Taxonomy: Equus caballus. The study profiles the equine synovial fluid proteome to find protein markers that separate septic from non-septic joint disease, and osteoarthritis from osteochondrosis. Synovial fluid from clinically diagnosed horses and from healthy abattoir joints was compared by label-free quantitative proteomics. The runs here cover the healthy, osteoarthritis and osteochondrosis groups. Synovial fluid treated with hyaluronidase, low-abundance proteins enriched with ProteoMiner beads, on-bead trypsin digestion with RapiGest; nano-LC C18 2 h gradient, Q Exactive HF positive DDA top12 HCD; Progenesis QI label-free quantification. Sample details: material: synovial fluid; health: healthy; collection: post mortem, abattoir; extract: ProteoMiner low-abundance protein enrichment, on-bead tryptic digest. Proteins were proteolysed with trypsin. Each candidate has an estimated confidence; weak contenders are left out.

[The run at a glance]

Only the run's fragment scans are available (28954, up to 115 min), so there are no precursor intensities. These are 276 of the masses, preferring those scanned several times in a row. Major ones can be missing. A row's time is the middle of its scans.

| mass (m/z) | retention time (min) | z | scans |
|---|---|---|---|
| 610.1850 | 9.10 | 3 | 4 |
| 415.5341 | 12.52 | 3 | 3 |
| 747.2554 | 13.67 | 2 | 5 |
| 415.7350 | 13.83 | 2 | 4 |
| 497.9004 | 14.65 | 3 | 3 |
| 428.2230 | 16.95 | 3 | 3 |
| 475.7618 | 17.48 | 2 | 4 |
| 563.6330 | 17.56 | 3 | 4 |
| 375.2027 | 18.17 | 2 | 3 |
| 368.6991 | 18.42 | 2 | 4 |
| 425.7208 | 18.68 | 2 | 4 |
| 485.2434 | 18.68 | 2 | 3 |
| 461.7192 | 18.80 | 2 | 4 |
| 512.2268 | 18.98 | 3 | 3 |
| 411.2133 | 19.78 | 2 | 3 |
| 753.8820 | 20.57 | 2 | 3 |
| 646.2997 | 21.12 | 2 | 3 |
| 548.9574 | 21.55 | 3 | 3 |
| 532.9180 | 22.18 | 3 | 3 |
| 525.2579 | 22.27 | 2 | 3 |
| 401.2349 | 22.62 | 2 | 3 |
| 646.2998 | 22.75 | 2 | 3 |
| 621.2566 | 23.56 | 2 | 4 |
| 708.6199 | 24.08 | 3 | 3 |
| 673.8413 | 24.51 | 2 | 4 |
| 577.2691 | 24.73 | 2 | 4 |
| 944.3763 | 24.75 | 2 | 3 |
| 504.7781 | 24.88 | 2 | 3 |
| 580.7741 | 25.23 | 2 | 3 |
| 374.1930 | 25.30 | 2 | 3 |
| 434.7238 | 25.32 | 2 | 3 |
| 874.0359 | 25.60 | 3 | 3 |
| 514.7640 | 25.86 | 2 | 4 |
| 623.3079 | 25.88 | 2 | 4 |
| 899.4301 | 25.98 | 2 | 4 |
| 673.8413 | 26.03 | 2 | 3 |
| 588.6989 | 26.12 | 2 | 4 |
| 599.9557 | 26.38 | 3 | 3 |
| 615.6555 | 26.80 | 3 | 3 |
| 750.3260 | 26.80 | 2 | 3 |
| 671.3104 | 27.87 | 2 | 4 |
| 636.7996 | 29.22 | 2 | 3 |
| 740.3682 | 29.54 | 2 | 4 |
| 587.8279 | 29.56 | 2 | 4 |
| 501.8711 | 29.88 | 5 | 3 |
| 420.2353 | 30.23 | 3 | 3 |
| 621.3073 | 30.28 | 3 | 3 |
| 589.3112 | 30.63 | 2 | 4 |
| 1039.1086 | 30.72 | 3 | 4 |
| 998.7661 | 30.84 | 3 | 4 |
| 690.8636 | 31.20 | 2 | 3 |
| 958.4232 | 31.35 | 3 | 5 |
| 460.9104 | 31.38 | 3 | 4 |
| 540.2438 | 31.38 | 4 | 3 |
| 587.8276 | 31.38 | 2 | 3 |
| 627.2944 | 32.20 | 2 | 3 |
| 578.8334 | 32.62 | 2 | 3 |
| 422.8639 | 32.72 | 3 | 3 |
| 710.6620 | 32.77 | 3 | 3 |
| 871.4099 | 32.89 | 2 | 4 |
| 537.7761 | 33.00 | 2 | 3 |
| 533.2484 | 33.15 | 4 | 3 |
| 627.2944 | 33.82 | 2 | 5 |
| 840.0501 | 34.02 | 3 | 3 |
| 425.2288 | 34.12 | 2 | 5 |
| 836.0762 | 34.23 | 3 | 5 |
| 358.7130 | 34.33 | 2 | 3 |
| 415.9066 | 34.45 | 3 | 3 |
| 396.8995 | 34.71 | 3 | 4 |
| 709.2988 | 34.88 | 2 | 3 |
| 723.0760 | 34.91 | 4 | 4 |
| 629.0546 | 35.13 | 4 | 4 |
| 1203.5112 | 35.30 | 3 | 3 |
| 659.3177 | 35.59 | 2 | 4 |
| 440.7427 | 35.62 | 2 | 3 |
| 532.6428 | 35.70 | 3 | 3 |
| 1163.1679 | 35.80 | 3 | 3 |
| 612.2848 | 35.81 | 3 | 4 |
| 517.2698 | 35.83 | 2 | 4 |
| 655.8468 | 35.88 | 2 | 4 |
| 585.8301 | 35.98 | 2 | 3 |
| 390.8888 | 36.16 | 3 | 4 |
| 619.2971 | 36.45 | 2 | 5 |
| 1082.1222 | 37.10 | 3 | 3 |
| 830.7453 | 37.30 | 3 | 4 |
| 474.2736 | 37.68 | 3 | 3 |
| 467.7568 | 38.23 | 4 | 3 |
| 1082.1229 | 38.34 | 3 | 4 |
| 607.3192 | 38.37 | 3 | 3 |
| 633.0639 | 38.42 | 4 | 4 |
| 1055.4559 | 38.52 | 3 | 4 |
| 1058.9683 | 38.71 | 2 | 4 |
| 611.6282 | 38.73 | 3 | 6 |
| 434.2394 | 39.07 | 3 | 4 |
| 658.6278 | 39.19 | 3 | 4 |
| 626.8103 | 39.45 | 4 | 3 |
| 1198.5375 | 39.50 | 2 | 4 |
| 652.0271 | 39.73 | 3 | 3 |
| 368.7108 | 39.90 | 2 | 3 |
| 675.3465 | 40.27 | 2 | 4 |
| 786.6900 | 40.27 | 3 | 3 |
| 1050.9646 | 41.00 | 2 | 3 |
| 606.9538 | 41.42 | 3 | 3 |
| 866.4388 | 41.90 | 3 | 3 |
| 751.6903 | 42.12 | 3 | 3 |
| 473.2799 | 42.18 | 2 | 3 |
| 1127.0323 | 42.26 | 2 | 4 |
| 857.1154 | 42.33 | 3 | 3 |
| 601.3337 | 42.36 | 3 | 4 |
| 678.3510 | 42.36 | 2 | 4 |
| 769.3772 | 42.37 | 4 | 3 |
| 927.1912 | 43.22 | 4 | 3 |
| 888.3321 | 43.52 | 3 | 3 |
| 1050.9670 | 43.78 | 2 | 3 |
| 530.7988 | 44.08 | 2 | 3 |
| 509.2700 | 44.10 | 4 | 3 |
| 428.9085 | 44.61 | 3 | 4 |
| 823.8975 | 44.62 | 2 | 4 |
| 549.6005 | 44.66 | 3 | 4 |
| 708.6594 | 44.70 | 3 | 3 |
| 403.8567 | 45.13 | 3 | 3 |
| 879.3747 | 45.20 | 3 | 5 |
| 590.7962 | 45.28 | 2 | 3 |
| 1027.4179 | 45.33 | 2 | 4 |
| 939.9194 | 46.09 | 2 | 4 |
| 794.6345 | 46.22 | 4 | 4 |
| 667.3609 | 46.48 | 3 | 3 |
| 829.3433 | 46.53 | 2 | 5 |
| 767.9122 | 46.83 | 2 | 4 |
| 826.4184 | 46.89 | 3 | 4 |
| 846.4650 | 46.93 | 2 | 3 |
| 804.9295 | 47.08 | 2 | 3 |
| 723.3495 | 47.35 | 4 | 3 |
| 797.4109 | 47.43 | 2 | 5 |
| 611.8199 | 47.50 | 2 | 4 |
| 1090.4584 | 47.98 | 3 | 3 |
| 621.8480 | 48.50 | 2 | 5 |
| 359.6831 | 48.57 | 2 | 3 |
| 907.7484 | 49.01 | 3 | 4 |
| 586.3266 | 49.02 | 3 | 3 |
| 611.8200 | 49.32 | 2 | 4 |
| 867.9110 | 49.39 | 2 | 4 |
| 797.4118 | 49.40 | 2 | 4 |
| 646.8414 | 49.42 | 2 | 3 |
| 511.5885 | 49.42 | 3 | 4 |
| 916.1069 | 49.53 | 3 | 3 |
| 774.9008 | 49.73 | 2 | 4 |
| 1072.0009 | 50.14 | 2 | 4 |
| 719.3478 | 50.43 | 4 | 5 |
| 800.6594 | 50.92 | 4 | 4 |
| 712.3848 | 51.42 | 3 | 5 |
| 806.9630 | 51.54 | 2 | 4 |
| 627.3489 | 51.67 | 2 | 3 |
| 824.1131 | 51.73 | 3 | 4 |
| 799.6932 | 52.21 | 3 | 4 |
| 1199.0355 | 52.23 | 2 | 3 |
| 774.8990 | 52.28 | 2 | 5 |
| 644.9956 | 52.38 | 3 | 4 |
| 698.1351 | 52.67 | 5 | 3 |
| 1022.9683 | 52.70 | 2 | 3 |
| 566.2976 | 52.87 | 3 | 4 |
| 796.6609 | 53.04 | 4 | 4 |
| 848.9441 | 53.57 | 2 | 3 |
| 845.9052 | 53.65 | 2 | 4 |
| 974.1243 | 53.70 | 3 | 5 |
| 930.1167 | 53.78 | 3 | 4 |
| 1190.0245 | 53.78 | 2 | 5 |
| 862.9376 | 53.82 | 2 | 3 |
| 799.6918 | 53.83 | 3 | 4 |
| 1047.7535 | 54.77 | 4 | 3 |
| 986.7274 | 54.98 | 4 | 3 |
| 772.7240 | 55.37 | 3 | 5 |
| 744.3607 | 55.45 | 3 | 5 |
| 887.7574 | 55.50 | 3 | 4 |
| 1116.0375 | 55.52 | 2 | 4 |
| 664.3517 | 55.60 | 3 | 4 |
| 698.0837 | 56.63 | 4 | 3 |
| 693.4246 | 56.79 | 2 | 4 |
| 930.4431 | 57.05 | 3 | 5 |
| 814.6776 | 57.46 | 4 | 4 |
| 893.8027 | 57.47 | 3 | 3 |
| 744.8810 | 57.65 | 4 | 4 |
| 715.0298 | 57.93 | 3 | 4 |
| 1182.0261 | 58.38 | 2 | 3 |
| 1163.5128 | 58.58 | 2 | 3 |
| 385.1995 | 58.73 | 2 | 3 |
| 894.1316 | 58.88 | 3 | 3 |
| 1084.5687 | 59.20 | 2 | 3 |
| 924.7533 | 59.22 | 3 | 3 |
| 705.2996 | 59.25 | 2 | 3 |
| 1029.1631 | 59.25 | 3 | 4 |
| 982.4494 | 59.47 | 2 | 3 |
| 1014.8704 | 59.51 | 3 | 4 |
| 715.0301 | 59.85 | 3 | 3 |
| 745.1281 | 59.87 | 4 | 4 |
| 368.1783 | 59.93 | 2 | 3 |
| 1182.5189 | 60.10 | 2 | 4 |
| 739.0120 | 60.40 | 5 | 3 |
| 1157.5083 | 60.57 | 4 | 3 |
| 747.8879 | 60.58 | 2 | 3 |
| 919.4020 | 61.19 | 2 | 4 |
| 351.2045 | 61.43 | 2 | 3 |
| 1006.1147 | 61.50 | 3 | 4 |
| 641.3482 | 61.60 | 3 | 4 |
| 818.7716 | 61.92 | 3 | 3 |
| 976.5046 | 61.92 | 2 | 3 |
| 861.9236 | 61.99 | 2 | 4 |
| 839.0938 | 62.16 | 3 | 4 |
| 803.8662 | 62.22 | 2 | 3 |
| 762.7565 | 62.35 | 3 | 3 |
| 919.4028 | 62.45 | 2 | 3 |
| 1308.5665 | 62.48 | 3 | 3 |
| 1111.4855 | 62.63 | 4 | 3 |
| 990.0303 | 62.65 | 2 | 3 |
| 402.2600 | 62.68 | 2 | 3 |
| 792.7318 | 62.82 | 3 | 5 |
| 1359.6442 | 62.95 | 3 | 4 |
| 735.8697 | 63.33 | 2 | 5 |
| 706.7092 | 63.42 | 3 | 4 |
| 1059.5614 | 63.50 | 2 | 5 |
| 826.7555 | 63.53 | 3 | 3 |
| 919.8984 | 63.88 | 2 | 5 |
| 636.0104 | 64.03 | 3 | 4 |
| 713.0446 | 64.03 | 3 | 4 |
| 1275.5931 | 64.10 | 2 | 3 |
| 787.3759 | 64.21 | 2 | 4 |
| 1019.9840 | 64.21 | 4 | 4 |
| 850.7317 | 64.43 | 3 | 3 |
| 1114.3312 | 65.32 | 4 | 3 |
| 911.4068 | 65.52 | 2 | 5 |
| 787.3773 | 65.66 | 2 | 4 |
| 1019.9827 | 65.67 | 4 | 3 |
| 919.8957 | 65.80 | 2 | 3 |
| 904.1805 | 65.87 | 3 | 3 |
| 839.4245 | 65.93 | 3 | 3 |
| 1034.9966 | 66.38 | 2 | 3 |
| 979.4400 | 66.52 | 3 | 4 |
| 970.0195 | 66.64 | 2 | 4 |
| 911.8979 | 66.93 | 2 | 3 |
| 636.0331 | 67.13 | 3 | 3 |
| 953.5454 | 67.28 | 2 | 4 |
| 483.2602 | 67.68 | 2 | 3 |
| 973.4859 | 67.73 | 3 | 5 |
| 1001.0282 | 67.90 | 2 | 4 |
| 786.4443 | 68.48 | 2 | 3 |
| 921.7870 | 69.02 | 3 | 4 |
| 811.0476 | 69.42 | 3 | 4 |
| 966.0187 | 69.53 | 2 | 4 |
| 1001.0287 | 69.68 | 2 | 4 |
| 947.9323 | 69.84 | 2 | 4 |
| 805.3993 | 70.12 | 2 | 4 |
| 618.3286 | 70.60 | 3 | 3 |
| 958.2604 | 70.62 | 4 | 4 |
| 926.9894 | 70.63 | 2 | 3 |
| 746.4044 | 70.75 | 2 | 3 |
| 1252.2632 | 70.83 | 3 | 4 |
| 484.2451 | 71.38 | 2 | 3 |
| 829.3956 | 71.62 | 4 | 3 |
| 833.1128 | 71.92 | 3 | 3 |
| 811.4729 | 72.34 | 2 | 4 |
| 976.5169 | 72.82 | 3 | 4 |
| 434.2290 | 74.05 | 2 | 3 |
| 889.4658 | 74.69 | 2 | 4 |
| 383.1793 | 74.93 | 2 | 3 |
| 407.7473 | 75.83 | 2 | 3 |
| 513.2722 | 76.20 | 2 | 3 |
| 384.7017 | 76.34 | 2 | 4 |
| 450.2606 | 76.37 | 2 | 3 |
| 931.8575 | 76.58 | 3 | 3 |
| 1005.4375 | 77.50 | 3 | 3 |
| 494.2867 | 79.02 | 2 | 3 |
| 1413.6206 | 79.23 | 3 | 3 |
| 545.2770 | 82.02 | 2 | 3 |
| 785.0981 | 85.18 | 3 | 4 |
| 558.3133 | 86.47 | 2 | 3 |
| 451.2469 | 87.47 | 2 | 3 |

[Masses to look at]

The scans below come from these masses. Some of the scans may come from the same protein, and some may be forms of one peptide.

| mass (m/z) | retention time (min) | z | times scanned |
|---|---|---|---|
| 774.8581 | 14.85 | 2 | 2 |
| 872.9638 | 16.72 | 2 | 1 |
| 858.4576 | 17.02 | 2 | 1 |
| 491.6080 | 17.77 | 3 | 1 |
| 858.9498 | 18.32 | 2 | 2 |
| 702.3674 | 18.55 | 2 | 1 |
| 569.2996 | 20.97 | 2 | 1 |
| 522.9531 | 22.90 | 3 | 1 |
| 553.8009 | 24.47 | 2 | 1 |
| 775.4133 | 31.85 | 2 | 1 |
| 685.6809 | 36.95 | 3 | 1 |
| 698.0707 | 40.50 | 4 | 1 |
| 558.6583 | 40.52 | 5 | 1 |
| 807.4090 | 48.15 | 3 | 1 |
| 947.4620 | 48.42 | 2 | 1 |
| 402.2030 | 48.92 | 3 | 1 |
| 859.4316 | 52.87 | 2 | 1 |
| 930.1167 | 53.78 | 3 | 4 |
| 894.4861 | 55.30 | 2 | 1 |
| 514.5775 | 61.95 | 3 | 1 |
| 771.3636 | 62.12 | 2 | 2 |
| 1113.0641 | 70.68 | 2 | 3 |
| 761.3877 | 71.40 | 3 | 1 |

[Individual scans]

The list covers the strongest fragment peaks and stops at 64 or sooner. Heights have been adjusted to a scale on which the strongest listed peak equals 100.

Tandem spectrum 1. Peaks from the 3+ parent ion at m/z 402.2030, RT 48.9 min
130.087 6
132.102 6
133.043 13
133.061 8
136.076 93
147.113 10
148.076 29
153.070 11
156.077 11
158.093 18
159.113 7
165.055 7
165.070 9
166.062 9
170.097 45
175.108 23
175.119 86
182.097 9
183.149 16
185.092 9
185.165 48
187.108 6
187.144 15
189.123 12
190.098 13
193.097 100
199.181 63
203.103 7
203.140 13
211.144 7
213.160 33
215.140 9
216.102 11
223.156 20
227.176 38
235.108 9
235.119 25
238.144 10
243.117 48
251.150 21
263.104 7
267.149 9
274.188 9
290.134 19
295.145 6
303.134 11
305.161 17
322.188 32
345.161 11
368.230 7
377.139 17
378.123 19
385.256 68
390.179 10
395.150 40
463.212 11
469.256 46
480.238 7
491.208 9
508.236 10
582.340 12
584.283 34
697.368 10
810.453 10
Fragment annotation: {"a1": 133.043, "y1-NH3": 158.093, "y1": 175.119, "y2-NH3": 305.161, "y2": 322.188, "b3-H2O": 377.139, "b3": 395.150, "y3": 469.256, "a4": 480.238, "b4": 508.236, "y4": 584.283, "y5": 697.368, "y6": 810.453}
Best hit: C[+57.0215]PHLLDFFR
Estimated confidence: secure

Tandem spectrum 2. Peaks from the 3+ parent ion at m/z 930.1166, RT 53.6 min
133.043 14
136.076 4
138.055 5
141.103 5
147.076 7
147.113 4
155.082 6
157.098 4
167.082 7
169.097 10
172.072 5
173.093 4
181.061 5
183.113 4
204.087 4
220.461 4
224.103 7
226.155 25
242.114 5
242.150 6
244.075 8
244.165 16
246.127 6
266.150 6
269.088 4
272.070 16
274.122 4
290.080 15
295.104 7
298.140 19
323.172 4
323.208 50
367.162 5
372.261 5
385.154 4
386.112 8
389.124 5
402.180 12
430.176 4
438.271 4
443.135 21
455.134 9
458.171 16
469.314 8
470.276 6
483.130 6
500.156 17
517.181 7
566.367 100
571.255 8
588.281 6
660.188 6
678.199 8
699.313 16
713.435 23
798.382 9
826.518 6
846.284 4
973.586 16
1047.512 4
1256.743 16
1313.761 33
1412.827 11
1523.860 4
Fragment annotation: {"imm. C(cam)": 133.043, "y1": 147.113, "internal GPS-H2O": 224.103, "y2-H2O": 226.155, "internal GPS": 242.114, "y2": 244.165, "internal PAE": 298.140, "internal PPK": 323.208, "y3": 372.261, "internal C[+57.0215]PAE": 458.171, "y4": 469.314, "internal FPPK": 470.276, "y5": 566.367, "internal PAEC[+57.0215]L": 571.255, "y6": 713.435, "y7": 826.518, "y8": 973.586, "y11": 1256.743, "y12": 1313.761, "y13": 1412.827}
Best hit: KEC[+57.0215]NGC[+57.0215]PAEC[+57.0215]LGVGPSVFIFPPKPK
Estimated confidence: probable

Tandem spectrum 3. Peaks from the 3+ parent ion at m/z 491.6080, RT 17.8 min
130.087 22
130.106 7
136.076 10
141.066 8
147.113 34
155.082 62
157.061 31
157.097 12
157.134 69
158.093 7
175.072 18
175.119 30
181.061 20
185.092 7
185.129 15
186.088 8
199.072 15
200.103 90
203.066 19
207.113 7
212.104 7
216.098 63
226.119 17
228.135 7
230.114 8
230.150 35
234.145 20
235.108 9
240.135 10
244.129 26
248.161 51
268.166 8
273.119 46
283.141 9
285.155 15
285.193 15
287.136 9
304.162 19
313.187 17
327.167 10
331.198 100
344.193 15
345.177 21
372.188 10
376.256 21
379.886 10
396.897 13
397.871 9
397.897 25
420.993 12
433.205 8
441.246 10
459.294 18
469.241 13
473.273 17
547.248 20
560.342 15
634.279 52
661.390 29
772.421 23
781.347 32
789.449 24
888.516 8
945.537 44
Fragment annotation: {"y1-NH3": 130.087, "y1": 147.113, "y3-H2O++": 157.097, "b3": 200.103, "y4++": 230.150, "y2": 234.145, "internal SQG": 273.119, "internal QGV": 285.155, "a4": 285.193, "b4": 313.187, "y3": 331.198, "internal SQGV": 372.188, "y4": 459.294, "y9++": 473.273, "y5": 560.342, "y6": 661.390, "y7-NH3": 772.421, "y7": 789.449, "y8": 888.516, "y9": 945.537}
Best hit: GAAISQGVQTTKPSK
Estimated confidence: secure

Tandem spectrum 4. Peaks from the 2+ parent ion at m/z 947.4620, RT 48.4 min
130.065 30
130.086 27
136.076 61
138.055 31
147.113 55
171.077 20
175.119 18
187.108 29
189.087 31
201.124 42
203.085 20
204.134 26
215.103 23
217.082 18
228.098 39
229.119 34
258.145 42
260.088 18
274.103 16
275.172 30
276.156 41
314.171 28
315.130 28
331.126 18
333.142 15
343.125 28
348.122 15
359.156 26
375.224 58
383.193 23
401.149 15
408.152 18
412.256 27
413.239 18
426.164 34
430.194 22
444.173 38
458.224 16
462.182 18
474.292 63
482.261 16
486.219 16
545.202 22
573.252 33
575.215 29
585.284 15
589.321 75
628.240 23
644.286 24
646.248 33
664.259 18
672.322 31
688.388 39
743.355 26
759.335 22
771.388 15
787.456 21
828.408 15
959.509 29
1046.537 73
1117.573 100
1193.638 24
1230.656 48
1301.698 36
Fragment annotation: {"y1-NH3": 130.086, "y1": 147.113, "b2-H2O": 171.077, "internal DV-CO": 187.108, "b2": 189.087, "internal VE-CO": 201.124, "internal MA": 203.085, "internal DV": 215.103, "internal SE": 217.082, "b3-H2O": 228.098, "internal VE": 229.119, "y2-H2O": 258.145, "internal SGD": 260.088, "internal GSE": 274.103, "y2": 276.156, "internal DVV": 314.171, "b4-H2O": 315.130, "internal ASGD": 331.126, "b4": 333.142, "internal SEM": 348.122, "internal SGDV": 359.156, "y3": 375.224, "internal VVDV": 413.239, "b5-H2O": 444.173, "b5": 462.182, "y4": 474.292, "b6-H2O": 575.215, "y5": 589.321, "b7-H2O": 646.248, "b7": 664.259, "y6": 688.388, "b8-H2O": 759.335, "y7": 787.456, "y9": 959.509, "y10": 1046.537, "y11": 1117.573, "y12": 1230.656, "y13": 1301.698}
Best hit: TSGSEMALASGDVVDVVEK
Estimated confidence: secure

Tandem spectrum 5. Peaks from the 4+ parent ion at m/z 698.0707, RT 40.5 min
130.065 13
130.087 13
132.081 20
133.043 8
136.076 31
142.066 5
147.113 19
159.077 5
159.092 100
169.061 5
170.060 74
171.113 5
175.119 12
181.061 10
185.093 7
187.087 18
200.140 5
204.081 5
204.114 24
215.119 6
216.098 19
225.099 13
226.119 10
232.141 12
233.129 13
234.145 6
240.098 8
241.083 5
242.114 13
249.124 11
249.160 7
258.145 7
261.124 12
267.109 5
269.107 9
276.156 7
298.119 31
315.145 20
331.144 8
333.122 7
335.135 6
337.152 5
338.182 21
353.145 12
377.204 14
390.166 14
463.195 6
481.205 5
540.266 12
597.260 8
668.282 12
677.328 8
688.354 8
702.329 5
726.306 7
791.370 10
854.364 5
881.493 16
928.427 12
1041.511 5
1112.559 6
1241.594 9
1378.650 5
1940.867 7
Fragment annotation: {"y1-NH3": 130.087, "imm. C(cam)": 133.043, "imm. Y": 136.076, "y1": 147.113, "imm. W": 159.092, "y2-H2O": 258.145, "y2": 276.156, "b2-NH3": 298.119, "b2": 315.145, "internal C[+57.0215]AV": 331.144, "internal TC[+57.0215]A": 333.122, "y3": 377.204, "y4": 540.266, "y5": 677.328, "y6": 791.370, "y7": 928.427, "y8": 1041.511, "y9": 1112.559, "y10": 1241.594, "y11": 1378.650, "y16": 1940.867}
Best hit: WQQGTTFTC[+57.0215]AVMHEALHNHYTEK
Estimated confidence: secure

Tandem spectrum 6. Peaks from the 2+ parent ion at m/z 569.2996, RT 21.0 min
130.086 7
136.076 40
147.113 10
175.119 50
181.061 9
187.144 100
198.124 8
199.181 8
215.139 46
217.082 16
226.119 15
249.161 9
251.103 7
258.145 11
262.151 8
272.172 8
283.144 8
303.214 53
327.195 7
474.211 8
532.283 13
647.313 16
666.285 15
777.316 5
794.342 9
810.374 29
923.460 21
Fragment annotation: {"imm. Y": 136.076, "y1": 175.119, "a2": 187.144, "b2": 215.139, "y2": 303.214, "y5": 647.313, "y6": 810.374, "y7": 923.460}
Best hit: TLIYGDD[+57.0215]KR
Estimated confidence: outside chance
Could also be: TLIYGD[+57.0215]DKR, outside chance

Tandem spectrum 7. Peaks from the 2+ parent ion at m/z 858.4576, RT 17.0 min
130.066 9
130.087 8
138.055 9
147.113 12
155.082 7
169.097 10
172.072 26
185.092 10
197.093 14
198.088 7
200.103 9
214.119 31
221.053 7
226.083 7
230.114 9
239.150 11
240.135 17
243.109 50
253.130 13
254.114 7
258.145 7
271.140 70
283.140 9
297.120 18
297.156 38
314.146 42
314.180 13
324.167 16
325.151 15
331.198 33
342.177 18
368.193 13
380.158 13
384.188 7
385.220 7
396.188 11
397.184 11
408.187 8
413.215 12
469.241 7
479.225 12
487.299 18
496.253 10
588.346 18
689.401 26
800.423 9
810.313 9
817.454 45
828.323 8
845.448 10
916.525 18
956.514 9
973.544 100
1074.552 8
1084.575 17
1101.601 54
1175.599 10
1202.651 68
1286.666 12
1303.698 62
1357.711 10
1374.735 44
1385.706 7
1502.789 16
Fragment annotation: {"y1-NH3": 130.087, "y1": 147.113, "internal NG": 172.072, "internal PS": 185.092, "b2-NH3": 197.093, "internal GAA": 200.103, "b2": 214.119, "internal TQ": 230.114, "internal NGA": 243.109, "b3-H2O": 253.130, "b3-NH3": 254.114, "b3": 271.140, "internal NGAA": 314.146, "a4": 314.180, "b4-H2O": 324.167, "b4-NH3": 325.151, "y3": 331.198, "b4": 342.177, "a5": 385.220, "b5-NH3": 396.188, "b5": 413.215, "y4": 487.299, "b6-H2O": 496.253, "y5": 588.346, "y6": 689.401, "y7-NH3": 800.423, "y7": 817.454, "y8": 916.525, "y9-NH3": 956.514, "y9": 973.544, "y10-NH3": 1084.575, "y10": 1101.601, "y11": 1202.651, "y12-NH3": 1286.666, "y12": 1303.698, "y13-NH3": 1357.711, "y13": 1374.735, "b14": 1385.706, "y15": 1502.789}
Best hit: VNGAATTQGVQTTRPSK
Estimated confidence: secure

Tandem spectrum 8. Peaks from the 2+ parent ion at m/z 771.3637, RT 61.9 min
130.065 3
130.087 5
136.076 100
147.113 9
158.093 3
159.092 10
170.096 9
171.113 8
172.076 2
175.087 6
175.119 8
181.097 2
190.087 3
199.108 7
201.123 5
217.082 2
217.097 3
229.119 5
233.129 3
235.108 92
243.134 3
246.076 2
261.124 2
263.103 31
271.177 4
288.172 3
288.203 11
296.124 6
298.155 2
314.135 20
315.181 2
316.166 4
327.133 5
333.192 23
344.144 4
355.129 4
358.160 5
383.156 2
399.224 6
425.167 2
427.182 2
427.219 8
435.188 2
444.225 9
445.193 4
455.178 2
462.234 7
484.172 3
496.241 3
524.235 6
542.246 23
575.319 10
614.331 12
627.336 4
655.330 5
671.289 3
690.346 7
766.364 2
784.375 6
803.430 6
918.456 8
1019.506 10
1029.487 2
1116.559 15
Fragment annotation: {"y1-NH3": 130.087, "imm. Y": 136.076, "y1": 147.113, "imm. W": 159.092, "internal PT-CO": 171.113, "internal PT-H2O": 181.097, "internal PT": 199.108, "internal DI-CO": 201.123, "internal TD": 217.082, "internal DI": 229.119, "internal YP-CO": 233.129, "a2": 235.108, "internal IE": 243.134, "internal YP": 261.124, "b2": 263.103, "internal PTD-H2O": 296.124, "internal PTD": 314.135, "y2-H2O": 315.181, "y2-NH3": 316.166, "y2": 333.192, "internal DID": 344.144, "internal DIE": 358.160, "internal PTDI": 427.219, "y3-H2O": 444.225, "internal TDID": 445.193, "y3": 462.234, "internal PTDID": 542.246, "y4": 575.319, "internal PTDIDI": 655.330, "y5": 690.346, "y6": 803.430, "y7": 918.456, "y8": 1019.506, "y9": 1116.559}
Best hit: DFYPTDIDIEWK
Estimated confidence: secure

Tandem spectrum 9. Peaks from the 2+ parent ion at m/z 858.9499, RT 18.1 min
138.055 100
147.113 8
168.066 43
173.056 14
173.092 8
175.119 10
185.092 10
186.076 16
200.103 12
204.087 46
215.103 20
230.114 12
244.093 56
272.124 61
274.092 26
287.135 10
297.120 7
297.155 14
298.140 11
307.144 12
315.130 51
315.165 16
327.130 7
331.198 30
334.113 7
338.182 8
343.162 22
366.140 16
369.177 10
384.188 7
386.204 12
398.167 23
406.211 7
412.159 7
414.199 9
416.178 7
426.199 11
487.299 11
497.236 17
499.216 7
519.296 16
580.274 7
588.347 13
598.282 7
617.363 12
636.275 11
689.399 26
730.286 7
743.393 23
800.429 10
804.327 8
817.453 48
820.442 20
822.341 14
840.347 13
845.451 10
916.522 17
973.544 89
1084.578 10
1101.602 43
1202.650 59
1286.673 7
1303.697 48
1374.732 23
Compared with scan 7, this peptide measures about 0.98 Da heavier. The peaks in common include scan 7's y6, y7, y8, y9, y10, y11, y12 and y13. Shifted by that mass: scan 7's b2 to 215.103, b3 to 272.124, b4 to 343.162, b5 to 414.199.
Fragment annotation: {"y1": 147.113, "internal N[+0.9840]G": 173.056, "internal AT": 173.092, "internal PS": 185.092, "internal GAA": 200.103, "b2": 215.103, "internal TQ": 230.114, "internal N[+0.9840]GA": 244.093, "b3": 272.124, "internal TQG": 287.135, "internal N[+0.9840]GAA": 315.130, "a4": 315.165, "y3": 331.198, "b4": 343.162, "a5": 386.204, "b5": 414.199, "y4": 487.299, "b6-H2O": 497.236, "y5": 588.347, "b7-H2O": 598.282, "y6": 689.399, "y15-NH3++": 743.393, "y7-NH3": 800.429, "y7": 817.453, "y8": 916.522, "y9": 973.544, "y10-NH3": 1084.578, "y10": 1101.602, "y11": 1202.650, "y12-NH3": 1286.673, "y12": 1303.697, "y13": 1374.732}
Best hit: VN[+0.9840]GAATTQGVQTTRPSK
Estimated confidence: secure

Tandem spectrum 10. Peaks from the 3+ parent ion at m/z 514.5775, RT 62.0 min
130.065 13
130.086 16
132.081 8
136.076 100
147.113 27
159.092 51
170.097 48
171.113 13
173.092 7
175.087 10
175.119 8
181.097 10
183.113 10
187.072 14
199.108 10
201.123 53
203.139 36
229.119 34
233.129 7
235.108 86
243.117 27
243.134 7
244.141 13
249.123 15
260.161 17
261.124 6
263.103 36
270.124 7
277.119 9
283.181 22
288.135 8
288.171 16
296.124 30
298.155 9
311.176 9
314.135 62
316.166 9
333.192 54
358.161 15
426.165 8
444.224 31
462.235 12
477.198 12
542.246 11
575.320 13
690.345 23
Same neutral mass as scan 8, in a different charge state and at about the same time. Recurring here: scan 8's b2, y1, y2, y3, y4 and y5.
Fragment annotation: {"y1-NH3": 130.086, "imm. Y": 136.076, "y1": 147.113, "imm. W": 159.092, "internal PT-CO": 171.113, "internal PT-H2O": 181.097, "internal PT": 199.108, "internal DI-CO": 201.123, "internal DI": 229.119, "internal YP-CO": 233.129, "a2": 235.108, "internal IE": 243.134, "internal YP": 261.124, "b2": 263.103, "internal PTD-H2O": 296.124, "internal PTD": 314.135, "y2-NH3": 316.166, "y2": 333.192, "internal DIE": 358.161, "b3": 426.165, "y3-H2O": 444.224, "y3": 462.235, "internal YPTD": 477.198, "internal PTDID": 542.246, "y4": 575.320, "y5": 690.345}
Best hit: DFYPTDIDIEWK
Estimated confidence: secure

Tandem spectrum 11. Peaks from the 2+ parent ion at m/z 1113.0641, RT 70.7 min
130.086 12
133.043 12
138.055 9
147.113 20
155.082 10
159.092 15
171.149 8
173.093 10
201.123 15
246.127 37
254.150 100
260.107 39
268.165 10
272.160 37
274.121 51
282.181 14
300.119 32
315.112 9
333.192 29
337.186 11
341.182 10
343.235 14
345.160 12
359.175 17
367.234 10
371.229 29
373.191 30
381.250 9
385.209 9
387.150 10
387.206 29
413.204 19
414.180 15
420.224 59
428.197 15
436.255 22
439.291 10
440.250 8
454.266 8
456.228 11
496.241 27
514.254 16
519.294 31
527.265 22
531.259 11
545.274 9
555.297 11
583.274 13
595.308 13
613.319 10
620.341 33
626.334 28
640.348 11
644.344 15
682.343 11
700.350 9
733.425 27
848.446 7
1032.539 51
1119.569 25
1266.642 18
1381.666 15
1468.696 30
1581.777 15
Fragment annotation: {"y1-NH3": 130.086, "imm. C(cam)": 133.043, "y1": 147.113, "b2-H2O": 155.082, "imm. W": 159.092, "b2": 173.093, "internal TV": 201.123, "internal C[+57.0215]L-CO": 246.127, "b3-H2O": 254.150, "internal VC[+57.0215]": 260.107, "b3": 272.160, "internal C[+57.0215]L": 274.121, "internal PSD": 300.119, "y2": 333.192, "a4": 343.235, "internal VVC[+57.0215]": 359.175, "b4": 371.229, "internal VC[+57.0215]L": 373.191, "internal SPSD": 387.150, "internal C[+57.0215]LI": 387.206, "internal PSDL": 413.204, "y3": 420.224, "internal PSDLT": 514.254, "y4": 519.294, "b5": 531.259, "internal PSDLTV": 613.319, "y5": 620.341, "b6-H2O": 626.334, "b6": 644.344, "y6": 733.425, "y7": 848.446, "y9": 1032.539, "y10": 1119.569, "y11": 1266.642, "y12": 1381.666, "y13": 1468.696, "y14": 1581.777}
Best hit: ATVVC[+57.0215]LISDFSPSDLTVSWK
Estimated confidence: secure

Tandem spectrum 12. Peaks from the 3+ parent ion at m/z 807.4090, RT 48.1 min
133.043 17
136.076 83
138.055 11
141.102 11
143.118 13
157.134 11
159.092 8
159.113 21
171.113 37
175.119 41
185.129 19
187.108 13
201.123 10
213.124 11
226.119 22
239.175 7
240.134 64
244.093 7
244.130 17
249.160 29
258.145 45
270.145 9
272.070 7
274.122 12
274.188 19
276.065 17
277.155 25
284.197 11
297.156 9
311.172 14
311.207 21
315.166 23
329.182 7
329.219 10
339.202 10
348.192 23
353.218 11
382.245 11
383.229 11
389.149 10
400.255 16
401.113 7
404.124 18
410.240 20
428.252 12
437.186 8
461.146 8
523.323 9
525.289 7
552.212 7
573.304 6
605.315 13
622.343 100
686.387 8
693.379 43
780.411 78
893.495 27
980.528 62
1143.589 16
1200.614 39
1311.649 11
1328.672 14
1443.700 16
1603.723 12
Fragment annotation: {"imm. C(cam)": 133.043, "imm. Y": 136.076, "a2": 143.118, "internal AL-CO": 157.134, "internal SV-CO": 159.113, "b2": 171.113, "y1": 175.119, "internal AL": 185.129, "internal SV": 187.108, "internal SL": 201.123, "internal GSV-H2O": 226.119, "b3-H2O": 240.134, "internal DQ": 244.093, "internal GSV": 244.130, "internal LY-CO": 249.160, "b3": 258.145, "internal LC[+57.0215]": 274.122, "y2": 274.188, "internal C[+57.0215]D": 276.065, "internal LY": 277.155, "internal VAL": 284.197, "internal GSVA": 315.166, "b4-H2O": 339.202, "internal ALY": 348.192, "internal LC[+57.0215]D": 389.149, "a5": 400.255, "internal C[+57.0215]DQ": 404.124, "b5-H2O": 410.240, "b5": 428.252, "internal YLC[+57.0215]": 437.186, "internal C[+57.0215]DQG": 461.146, "b6-H2O": 523.323, "y4": 525.289, "internal YLC[+57.0215]D": 552.212, "y5-NH3": 605.315, "y5": 622.343, "b7-H2O": 686.387, "y6": 693.379, "y7": 780.411, "y8": 893.495, "y9": 980.528, "y10": 1143.589, "y11": 1200.614, "y12-NH3": 1311.649, "y12": 1328.672, "y13": 1443.700, "y14": 1603.723}
Best hit: LGSVALYLC[+57.0215]DQGYSLSAPNHVR
Estimated confidence: secure

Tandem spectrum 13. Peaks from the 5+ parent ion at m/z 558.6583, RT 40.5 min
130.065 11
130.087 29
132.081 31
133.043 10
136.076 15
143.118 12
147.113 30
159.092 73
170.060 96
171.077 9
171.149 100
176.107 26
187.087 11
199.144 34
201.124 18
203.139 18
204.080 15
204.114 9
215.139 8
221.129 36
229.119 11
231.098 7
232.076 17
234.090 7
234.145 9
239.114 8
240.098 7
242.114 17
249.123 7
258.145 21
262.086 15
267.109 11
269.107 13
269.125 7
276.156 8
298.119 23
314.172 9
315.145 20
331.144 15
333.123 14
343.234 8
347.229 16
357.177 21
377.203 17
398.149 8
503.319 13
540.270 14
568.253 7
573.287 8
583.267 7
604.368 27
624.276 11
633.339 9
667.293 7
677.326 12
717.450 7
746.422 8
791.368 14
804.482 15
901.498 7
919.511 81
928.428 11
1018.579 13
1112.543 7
Same neutral mass as scan 5, in a different charge state and at about the same time. Recurring here: that scan's y1, y2, y3, y4, y5, y6, y7 and y9.
Fragment annotation: {"y1-NH3": 130.087, "imm. C(cam)": 133.043, "imm. Y": 136.076, "y1": 147.113, "imm. W": 159.092, "y2-H2O": 258.145, "y2": 276.156, "b2-NH3": 298.119, "b2": 315.145, "internal C[+57.0215]AV": 331.144, "internal TC[+57.0215]A": 333.123, "y3": 377.203, "internal MHE": 398.149, "y4": 540.270, "b5-H2O": 583.267, "y5": 677.326, "y6": 791.368, "y7": 928.428, "y9": 1112.543}
Best hit: WQQGTTFTC[+57.0215]AVMHEALHNHYTEK
Estimated confidence: probable
Likely also present: VVDSLTGVLSK/2 at m/z 559.33, with b2 199.144, y2 234.145, b3 314.172, y3 347.229, y5 503.319, y6 604.368, y7 717.450, y8 804.482, y9 919.511, y10 1018.579

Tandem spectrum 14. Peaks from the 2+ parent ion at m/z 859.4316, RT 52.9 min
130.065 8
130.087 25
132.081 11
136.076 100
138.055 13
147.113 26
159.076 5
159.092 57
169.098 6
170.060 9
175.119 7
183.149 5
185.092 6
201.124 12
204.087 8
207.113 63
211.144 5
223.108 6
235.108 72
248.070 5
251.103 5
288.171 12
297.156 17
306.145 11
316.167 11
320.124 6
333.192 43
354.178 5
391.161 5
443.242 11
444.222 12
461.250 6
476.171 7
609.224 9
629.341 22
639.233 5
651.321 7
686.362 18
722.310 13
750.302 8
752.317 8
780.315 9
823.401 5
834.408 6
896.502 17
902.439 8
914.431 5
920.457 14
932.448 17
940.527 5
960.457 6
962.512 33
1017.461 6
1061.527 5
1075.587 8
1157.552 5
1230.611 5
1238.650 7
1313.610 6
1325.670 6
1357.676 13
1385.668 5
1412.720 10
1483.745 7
Fragment annotation: {"y1-NH3": 130.087, "imm. Y": 136.076, "y1": 147.113, "internal AS": 159.076, "imm. W": 159.092, "internal LS": 201.124, "a2": 207.113, "internal SY-CO": 223.108, "b2": 235.108, "internal SY": 251.103, "b3": 306.145, "y2-NH3": 316.167, "y2": 333.192, "y3-H2O": 443.242, "y3-NH3": 444.222, "y3": 461.250, "y8": 962.512, "y9": 1075.587, "y10": 1238.650, "y11": 1325.670, "b13": 1385.668, "y12": 1412.720, "y13": 1483.745}
Best hit: YAASSYLSLTP[+15.9949]SQWK
Estimated confidence: outside chance

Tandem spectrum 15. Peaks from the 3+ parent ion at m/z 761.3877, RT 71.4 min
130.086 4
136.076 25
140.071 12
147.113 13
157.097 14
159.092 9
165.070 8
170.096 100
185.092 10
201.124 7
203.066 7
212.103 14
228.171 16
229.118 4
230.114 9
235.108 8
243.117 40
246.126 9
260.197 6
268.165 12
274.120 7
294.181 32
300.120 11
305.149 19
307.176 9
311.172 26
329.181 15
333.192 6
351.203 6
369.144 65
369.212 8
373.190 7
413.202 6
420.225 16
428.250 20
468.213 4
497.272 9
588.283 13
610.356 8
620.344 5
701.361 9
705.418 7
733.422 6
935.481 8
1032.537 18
Compared with scan 11, the neutral mass is about 57.03 Da heavier. The peaks in common include scan 11's y1, y2, y3, y5, y6 and y9. Shifted by that mass: that scan's b2 to 230.114, b3 to 329.181, b4 to 428.250, b5 to 588.283, b6 to 701.361.
Fragment annotation: {"y1-NH3": 130.086, "y1": 147.113, "imm. W": 159.092, "b2-H2O": 212.103, "b2": 230.114, "internal PSD": 300.120, "b3-H2O": 311.172, "b3": 329.181, "y2": 333.192, "internal VC[+57.0215]L": 373.190, "internal PSDL": 413.202, "y3": 420.225, "b4": 428.250, "b5": 588.283, "y5": 620.344, "b6": 701.361, "y6": 733.422, "y8": 935.481, "y9": 1032.537}
Best hit: [+57.0215]-ATVVC[+57.0215]LISDFSPSDLTVSWK
Estimated confidence: favoured

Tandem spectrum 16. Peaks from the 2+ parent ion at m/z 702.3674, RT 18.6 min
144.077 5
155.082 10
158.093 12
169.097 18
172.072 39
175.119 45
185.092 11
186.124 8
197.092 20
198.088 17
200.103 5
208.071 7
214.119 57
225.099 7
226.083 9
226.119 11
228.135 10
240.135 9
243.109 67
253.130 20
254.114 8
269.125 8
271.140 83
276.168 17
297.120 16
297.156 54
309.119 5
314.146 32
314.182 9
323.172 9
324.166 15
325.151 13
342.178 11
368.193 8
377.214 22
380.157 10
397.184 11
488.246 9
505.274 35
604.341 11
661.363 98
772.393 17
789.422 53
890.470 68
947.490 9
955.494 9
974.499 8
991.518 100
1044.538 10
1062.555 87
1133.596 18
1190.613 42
Against scan 7, this peptide measures about 312.18 Da lighter. Shared peaks include scan 7's b2, b3 and b4. Moved by the same mass: that scan's y4 to 175.119 (y1 here), y5 to 276.168 (y2 here), y6 to 377.214 (y3 here), y7 to 505.274 (y4 here), y8 to 604.341 (y5 here).
Fragment annotation: {"internal NG-CO": 144.077, "y1-NH3": 158.093, "internal NG": 172.072, "y1": 175.119, "a2": 186.124, "b2-NH3": 197.092, "internal GAA": 200.103, "b2": 214.119, "internal VQ": 228.135, "internal NGA": 243.109, "b3-H2O": 253.130, "b3-NH3": 254.114, "b3": 271.140, "y2": 276.168, "internal NGAA": 314.146, "a4": 314.182, "b4-H2O": 324.166, "b4-NH3": 325.151, "b4": 342.178, "y3": 377.214, "y4-NH3": 488.246, "y4": 505.274, "y5": 604.341, "y6": 661.363, "y7-NH3": 772.393, "y7": 789.422, "y8": 890.470, "y9-NH3": 974.499, "y9": 991.518, "y10-H2O": 1044.538, "y10": 1062.555, "y11": 1133.596, "y12": 1190.613}
Best hit: VNGAATTQGVQTTR
Estimated confidence: secure

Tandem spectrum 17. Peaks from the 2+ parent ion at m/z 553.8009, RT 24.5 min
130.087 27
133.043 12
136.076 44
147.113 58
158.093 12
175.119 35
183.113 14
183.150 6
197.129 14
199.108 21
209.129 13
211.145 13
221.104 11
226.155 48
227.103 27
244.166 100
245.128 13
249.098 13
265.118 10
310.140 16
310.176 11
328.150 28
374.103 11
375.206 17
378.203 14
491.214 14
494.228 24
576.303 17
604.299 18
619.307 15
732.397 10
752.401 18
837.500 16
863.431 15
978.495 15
Fragment annotation: {"y1-NH3": 130.087, "imm. Y": 136.076, "y1": 147.113, "internal PE-CO": 199.108, "b2-NH3": 209.129, "b2": 226.155, "internal PE": 227.103, "y2": 244.166, "internal TY": 265.118, "internal PET-H2O": 310.140, "internal PET": 328.150, "y3": 375.206, "internal TYL": 378.203, "internal PETY": 491.214, "internal PETYL": 604.299, "b5": 619.307, "b6": 732.397, "y6": 752.401, "b7": 863.431, "y8": 978.495}
Best hit: KPETYLMPK
Estimated confidence: secure

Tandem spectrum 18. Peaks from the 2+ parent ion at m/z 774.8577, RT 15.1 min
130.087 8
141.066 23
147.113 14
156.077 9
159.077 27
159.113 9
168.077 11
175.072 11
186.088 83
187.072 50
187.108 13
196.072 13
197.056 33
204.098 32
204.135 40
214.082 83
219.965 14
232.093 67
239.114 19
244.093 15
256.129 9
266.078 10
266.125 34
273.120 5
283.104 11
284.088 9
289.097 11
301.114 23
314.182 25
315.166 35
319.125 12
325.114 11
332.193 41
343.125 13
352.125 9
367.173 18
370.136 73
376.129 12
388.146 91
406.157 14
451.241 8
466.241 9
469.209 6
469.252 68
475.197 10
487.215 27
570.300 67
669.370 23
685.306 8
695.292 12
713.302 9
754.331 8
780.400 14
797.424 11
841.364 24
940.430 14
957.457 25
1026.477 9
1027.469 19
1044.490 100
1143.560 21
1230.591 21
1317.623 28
Fragment annotation: {"y1-NH3": 130.087, "y1": 147.113, "internal SS": 175.072, "internal QG": 186.088, "y2-NH3": 187.108, "a2": 204.098, "y2": 204.135, "b2-H2O": 214.082, "b2": 232.093, "internal TH": 239.114, "internal HQ": 266.125, "internal C[+57.0215]Q": 289.097, "b3-H2O": 301.114, "y3-H2O": 314.182, "y3-NH3": 315.166, "b3": 319.125, "y3": 332.193, "internal THQ": 367.173, "internal SC[+57.0215]Q": 376.129, "b4-H2O": 388.146, "b4": 406.157, "y4-H2O": 451.241, "internal QVTH": 466.241, "y4": 469.252, "internal VSC[+57.0215]Q": 475.197, "b5-H2O": 487.215, "y5": 570.300, "y6": 669.370, "y7-NH3": 780.400, "y7": 797.424, "y8-NH3": 940.430, "y8": 957.457, "y9-H2O": 1026.477, "y9-NH3": 1027.469, "y9": 1044.490, "y10": 1143.560, "y11": 1230.591, "y12": 1317.623}
Best hit: [+57.0215]-SSSSVSC[+57.0215]QVTHQGK
Estimated confidence: favoured

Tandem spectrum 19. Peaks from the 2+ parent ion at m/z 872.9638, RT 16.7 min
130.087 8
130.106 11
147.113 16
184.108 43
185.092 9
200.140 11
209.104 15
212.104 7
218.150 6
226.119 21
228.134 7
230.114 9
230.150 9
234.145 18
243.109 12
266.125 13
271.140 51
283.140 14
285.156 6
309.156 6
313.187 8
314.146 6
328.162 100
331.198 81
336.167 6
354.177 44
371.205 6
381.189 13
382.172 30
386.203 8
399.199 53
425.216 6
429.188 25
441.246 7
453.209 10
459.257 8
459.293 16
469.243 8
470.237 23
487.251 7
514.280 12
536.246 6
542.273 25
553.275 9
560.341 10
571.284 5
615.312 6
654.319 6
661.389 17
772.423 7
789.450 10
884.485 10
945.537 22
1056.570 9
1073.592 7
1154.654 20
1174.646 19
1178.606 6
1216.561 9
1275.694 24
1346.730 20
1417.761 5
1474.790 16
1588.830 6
Fragment annotation: {"y1-NH3": 130.087, "y1": 147.113, "internal PS": 185.092, "internal VQ-CO": 200.140, "internal TQ-H2O": 212.104, "internal VQ": 228.134, "internal TQ": 230.114, "internal TK": 230.150, "y2": 234.145, "internal NGA": 243.109, "b2": 271.140, "internal QGV": 285.156, "y3-H2O": 313.187, "internal NGAA": 314.146, "b3": 328.162, "y3": 331.198, "a4": 371.205, "b4-H2O": 381.189, "b4-NH3": 382.172, "internal TQGV": 386.203, "b4": 399.199, "b5-NH3": 453.209, "internal QTTK": 459.257, "y4": 459.293, "b5": 470.237, "b6-H2O": 553.275, "y5": 560.341, "b6": 571.284, "b7-H2O": 654.319, "y6": 661.389, "y7-NH3": 772.423, "y7": 789.450, "y9": 945.537, "y10-NH3": 1056.570, "y10": 1073.592, "y11": 1174.646, "y12": 1275.694, "y13": 1346.730, "y14": 1417.761, "y15": 1474.790, "y16": 1588.830}
Best hit: [+57.0215]-VNGAATTQGVQTTKPSK
Estimated confidence: probable

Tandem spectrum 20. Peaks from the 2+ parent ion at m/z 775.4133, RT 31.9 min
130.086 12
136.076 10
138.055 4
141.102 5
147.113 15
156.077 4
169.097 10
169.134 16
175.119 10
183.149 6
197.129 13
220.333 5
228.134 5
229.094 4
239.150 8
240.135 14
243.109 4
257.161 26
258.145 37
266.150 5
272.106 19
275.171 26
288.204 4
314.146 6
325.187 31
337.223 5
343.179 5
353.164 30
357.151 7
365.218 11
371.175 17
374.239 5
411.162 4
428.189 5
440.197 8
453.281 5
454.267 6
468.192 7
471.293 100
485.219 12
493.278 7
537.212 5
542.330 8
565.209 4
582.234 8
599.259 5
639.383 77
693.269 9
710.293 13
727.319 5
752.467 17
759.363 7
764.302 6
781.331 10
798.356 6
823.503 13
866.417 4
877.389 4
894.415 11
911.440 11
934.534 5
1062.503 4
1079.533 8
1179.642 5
Fragment annotation: {"y1-NH3": 130.086, "internal PA-CO": 141.102, "y1": 147.113, "internal PA": 169.097, "internal PV-CO": 169.134, "internal PV": 197.129, "internal VQ": 228.134, "internal NN": 229.094, "internal NQ": 243.109, "y2-H2O": 257.161, "y2-NH3": 258.145, "internal PAP": 266.150, "b2": 272.106, "y2": 275.171, "internal NQA": 314.146, "internal PVQ": 325.187, "a3": 343.179, "b3-H2O": 353.164, "internal NNQ": 357.151, "internal PAPV": 365.218, "b3": 371.175, "y3": 374.239, "internal NNQA": 428.189, "y4-H2O": 453.281, "y4-NH3": 454.267, "b4-NH3": 468.192, "y4": 471.293, "b4": 485.219, "internal PAPVQ": 493.278, "y5": 542.330, "b5-NH3": 582.234, "b5": 599.259, "y6": 639.383, "b6-NH3": 710.293, "b6": 727.319, "y7": 752.467, "b7-NH3": 781.331, "b7": 798.356, "y8": 823.503, "b8-NH3": 894.415, "b8": 911.440, "y9-NH3": 934.534, "b10-NH3": 1062.503, "b10": 1079.533, "y11": 1179.642}
Best hit: C[+39.9949]KVNNQALPAPVQK
Estimated confidence: favoured

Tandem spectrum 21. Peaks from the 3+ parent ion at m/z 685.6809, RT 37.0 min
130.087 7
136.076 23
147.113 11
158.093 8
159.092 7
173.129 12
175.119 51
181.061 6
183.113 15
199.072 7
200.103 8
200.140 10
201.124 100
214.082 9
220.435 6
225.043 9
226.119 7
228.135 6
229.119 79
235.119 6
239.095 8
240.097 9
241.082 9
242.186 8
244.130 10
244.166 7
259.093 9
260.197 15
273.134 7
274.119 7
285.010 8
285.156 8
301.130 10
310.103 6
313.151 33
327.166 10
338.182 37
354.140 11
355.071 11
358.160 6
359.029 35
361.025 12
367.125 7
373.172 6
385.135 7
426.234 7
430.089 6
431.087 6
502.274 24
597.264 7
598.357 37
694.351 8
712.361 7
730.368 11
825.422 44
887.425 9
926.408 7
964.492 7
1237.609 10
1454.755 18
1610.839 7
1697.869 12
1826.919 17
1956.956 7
Fragment annotation: {"y1-NH3": 158.093, "imm. W": 159.092, "y1": 175.119, "internal QA": 200.103, "a2": 201.124, "internal SGV-H2O": 226.119, "b2": 229.119, "internal EE-H2O": 241.082, "internal SGV": 244.130, "internal EE": 259.093, "internal SW": 274.119, "b3": 358.160, "internal ESGV": 373.172, "y5": 502.274, "y8": 825.422, "y9-NH3": 964.492, "y11-NH3": 1237.609, "y13": 1454.755, "y15": 1610.839, "y16": 1697.869, "y17": 1826.919}
Best hit: VEESGVSISWRPPEGQAAR
Estimated confidence: probable

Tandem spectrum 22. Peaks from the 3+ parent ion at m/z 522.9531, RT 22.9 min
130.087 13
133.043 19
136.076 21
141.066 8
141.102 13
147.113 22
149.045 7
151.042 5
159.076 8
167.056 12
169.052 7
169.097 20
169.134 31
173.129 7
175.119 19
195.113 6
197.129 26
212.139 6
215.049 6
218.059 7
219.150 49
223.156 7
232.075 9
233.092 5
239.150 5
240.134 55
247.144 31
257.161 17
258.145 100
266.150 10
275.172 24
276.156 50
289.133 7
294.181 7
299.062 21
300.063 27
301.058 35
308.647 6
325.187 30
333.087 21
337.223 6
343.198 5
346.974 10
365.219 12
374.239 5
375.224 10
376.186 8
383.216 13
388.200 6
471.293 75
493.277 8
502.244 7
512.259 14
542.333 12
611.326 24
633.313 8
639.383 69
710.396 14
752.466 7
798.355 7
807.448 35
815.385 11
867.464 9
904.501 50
Fragment annotation: {"y1-NH3": 130.087, "a1": 133.043, "y1": 147.113, "y2-H2O": 257.161, "y2-NH3": 258.145, "internal PAP": 266.150, "y2": 275.172, "b2": 289.133, "b5++": 308.647, "internal PVQ": 325.187, "internal PAPV": 365.219, "y3": 374.239, "b3": 388.200, "y4": 471.293, "internal PAPVQ": 493.277, "b4": 502.244, "y5": 542.333, "y6": 639.383, "y7": 752.466, "b7-NH3": 798.355, "b7": 815.385}
Best hit: C[+57.0215]KVNNQALPAPVQK
Estimated confidence: secure

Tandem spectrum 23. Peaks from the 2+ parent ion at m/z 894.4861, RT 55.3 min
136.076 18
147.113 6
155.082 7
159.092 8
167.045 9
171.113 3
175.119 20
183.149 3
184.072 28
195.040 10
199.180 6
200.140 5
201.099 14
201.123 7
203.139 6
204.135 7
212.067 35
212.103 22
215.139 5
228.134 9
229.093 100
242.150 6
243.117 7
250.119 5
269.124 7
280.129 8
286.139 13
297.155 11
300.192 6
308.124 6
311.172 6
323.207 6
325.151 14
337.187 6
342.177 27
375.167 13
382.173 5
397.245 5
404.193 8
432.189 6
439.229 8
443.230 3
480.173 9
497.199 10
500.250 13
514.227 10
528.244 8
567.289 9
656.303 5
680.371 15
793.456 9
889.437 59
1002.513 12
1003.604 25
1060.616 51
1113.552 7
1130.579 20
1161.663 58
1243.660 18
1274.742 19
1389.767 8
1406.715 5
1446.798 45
Fragment annotation: {"imm. Y": 136.076, "internal GP": 155.082, "internal IG": 171.113, "y1": 175.119, "internal NI-CO": 200.140, "a2": 201.099, "b2-NH3": 212.067, "internal IT": 215.139, "internal NI": 228.134, "b2": 229.093, "internal LQ": 242.150, "internal IGD": 286.139, "b3-NH3": 325.151, "b3": 342.177, "b4-NH3": 382.173, "y3": 439.229, "b5-NH3": 497.199, "b5": 514.227, "y4": 567.289, "y5": 680.371, "y6": 793.456, "y9": 1060.616, "y10": 1161.663, "y11": 1274.742, "y12": 1389.767, "y13": 1446.798}
Best hit: NNIGDITGPIILQTYR
Estimated confidence: secure

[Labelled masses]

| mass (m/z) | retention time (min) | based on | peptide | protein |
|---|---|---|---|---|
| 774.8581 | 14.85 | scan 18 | [+57.0215]-SSSSVSC[+57.0215]QVTHQGK (uncertain) | IGL, if the peptide is right |
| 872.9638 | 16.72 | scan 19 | [+57.0215]-VNGAATTQGVQTTKPSK | IGL |
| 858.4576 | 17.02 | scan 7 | VNGAATTQGVQTTRPSK | a variant or close relative of IGL |
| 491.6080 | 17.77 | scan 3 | GAAISQGVQTTKPSK | a variant or close relative of IGL |
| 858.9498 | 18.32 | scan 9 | VN[+0.9840]GAATTQGVQTTRPSK | a variant or close relative of IGL |
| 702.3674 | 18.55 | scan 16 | VNGAATTQGVQTTR | a variant or close relative of IGL |
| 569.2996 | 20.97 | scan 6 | TLIYGDD[+57.0215]KR (only a guess) | IGL (or a close relative), if the peptide is right |
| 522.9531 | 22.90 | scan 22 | C[+57.0215]KVNNQALPAPVQK | a variant or close relative of IGHM |
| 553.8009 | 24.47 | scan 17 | KPETYLMPK | NCF1 |
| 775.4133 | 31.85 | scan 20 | C[+39.9949]KVNNQALPAPVQK (uncertain) | a variant or close relative of IGHM, if the peptide is right |
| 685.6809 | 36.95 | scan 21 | VEESGVSISWRPPEGQAAR | SNED1 |
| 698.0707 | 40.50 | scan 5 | WQQGTTFTC[+57.0215]AVMHEALHNHYTEK | IGHM |
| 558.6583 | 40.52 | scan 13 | WQQGTTFTC[+57.0215]AVMHEALHNHYTEK | IGHM |
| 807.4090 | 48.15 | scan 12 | LGSVALYLC[+57.0215]DQGYSLSAPNHVR | SNED1 |
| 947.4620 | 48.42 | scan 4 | TSGSEMALASGDVVDVVEK | NCF1 |
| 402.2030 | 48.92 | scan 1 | C[+57.0215]PHLLDFFR | NCF1 |
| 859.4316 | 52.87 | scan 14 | YAASSYLSLTP[+15.9949]SQWK (only a guess) | IGL, if the peptide is right |
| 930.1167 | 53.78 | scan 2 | KEC[+57.0215]NGC[+57.0215]PAEC[+57.0215]LGVGPSVFIFPPKPK | IGHM |
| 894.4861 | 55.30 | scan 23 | NNIGDITGPIILQTYR | NCF1 |
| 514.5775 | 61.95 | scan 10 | DFYPTDIDIEWK | IGHM |
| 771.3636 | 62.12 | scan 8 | DFYPTDIDIEWK | IGHM |
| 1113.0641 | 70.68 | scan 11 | ATVVC[+57.0215]LISDFSPSDLTVSWK | IGL |
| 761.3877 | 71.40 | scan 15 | [+57.0215]-ATVVC[+57.0215]LISDFSPSDLTVSWK (uncertain) | IGL, if the peptide is right |

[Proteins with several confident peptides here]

- Scans 1, 4, 17 and 23: 4 peptides of Neutrophil cytosolic factor 1 (NCF1, A0A9L0QYV6). These scans cover residues 111-119, 135-143, 147-162 and 170-188 of its 394 residues.
- Scans 2, 5, 8, 10, 13 and 22: 4 peptides of Immunoglobulin heavy constant mu (IGHM, A0A5F5PLA4) or of its close relatives. Scan 20 may belong here too.
- Scans 3, 7, 9, 11, 16 and 19: 5 peptides of Immmunoglobulin lambda light chain variable region (IGL, A0A0A1E981) or of its close relatives. Scans 6, 14, 15 and 18 may belong here too.
- Scans 12 and 21: 2 peptides of Sushi, nidogen and EGF-like domain-containing protein 1 (SNED1, F6RXB8). These scans cover residues 723-744 and 924-942 of its 1421 residues.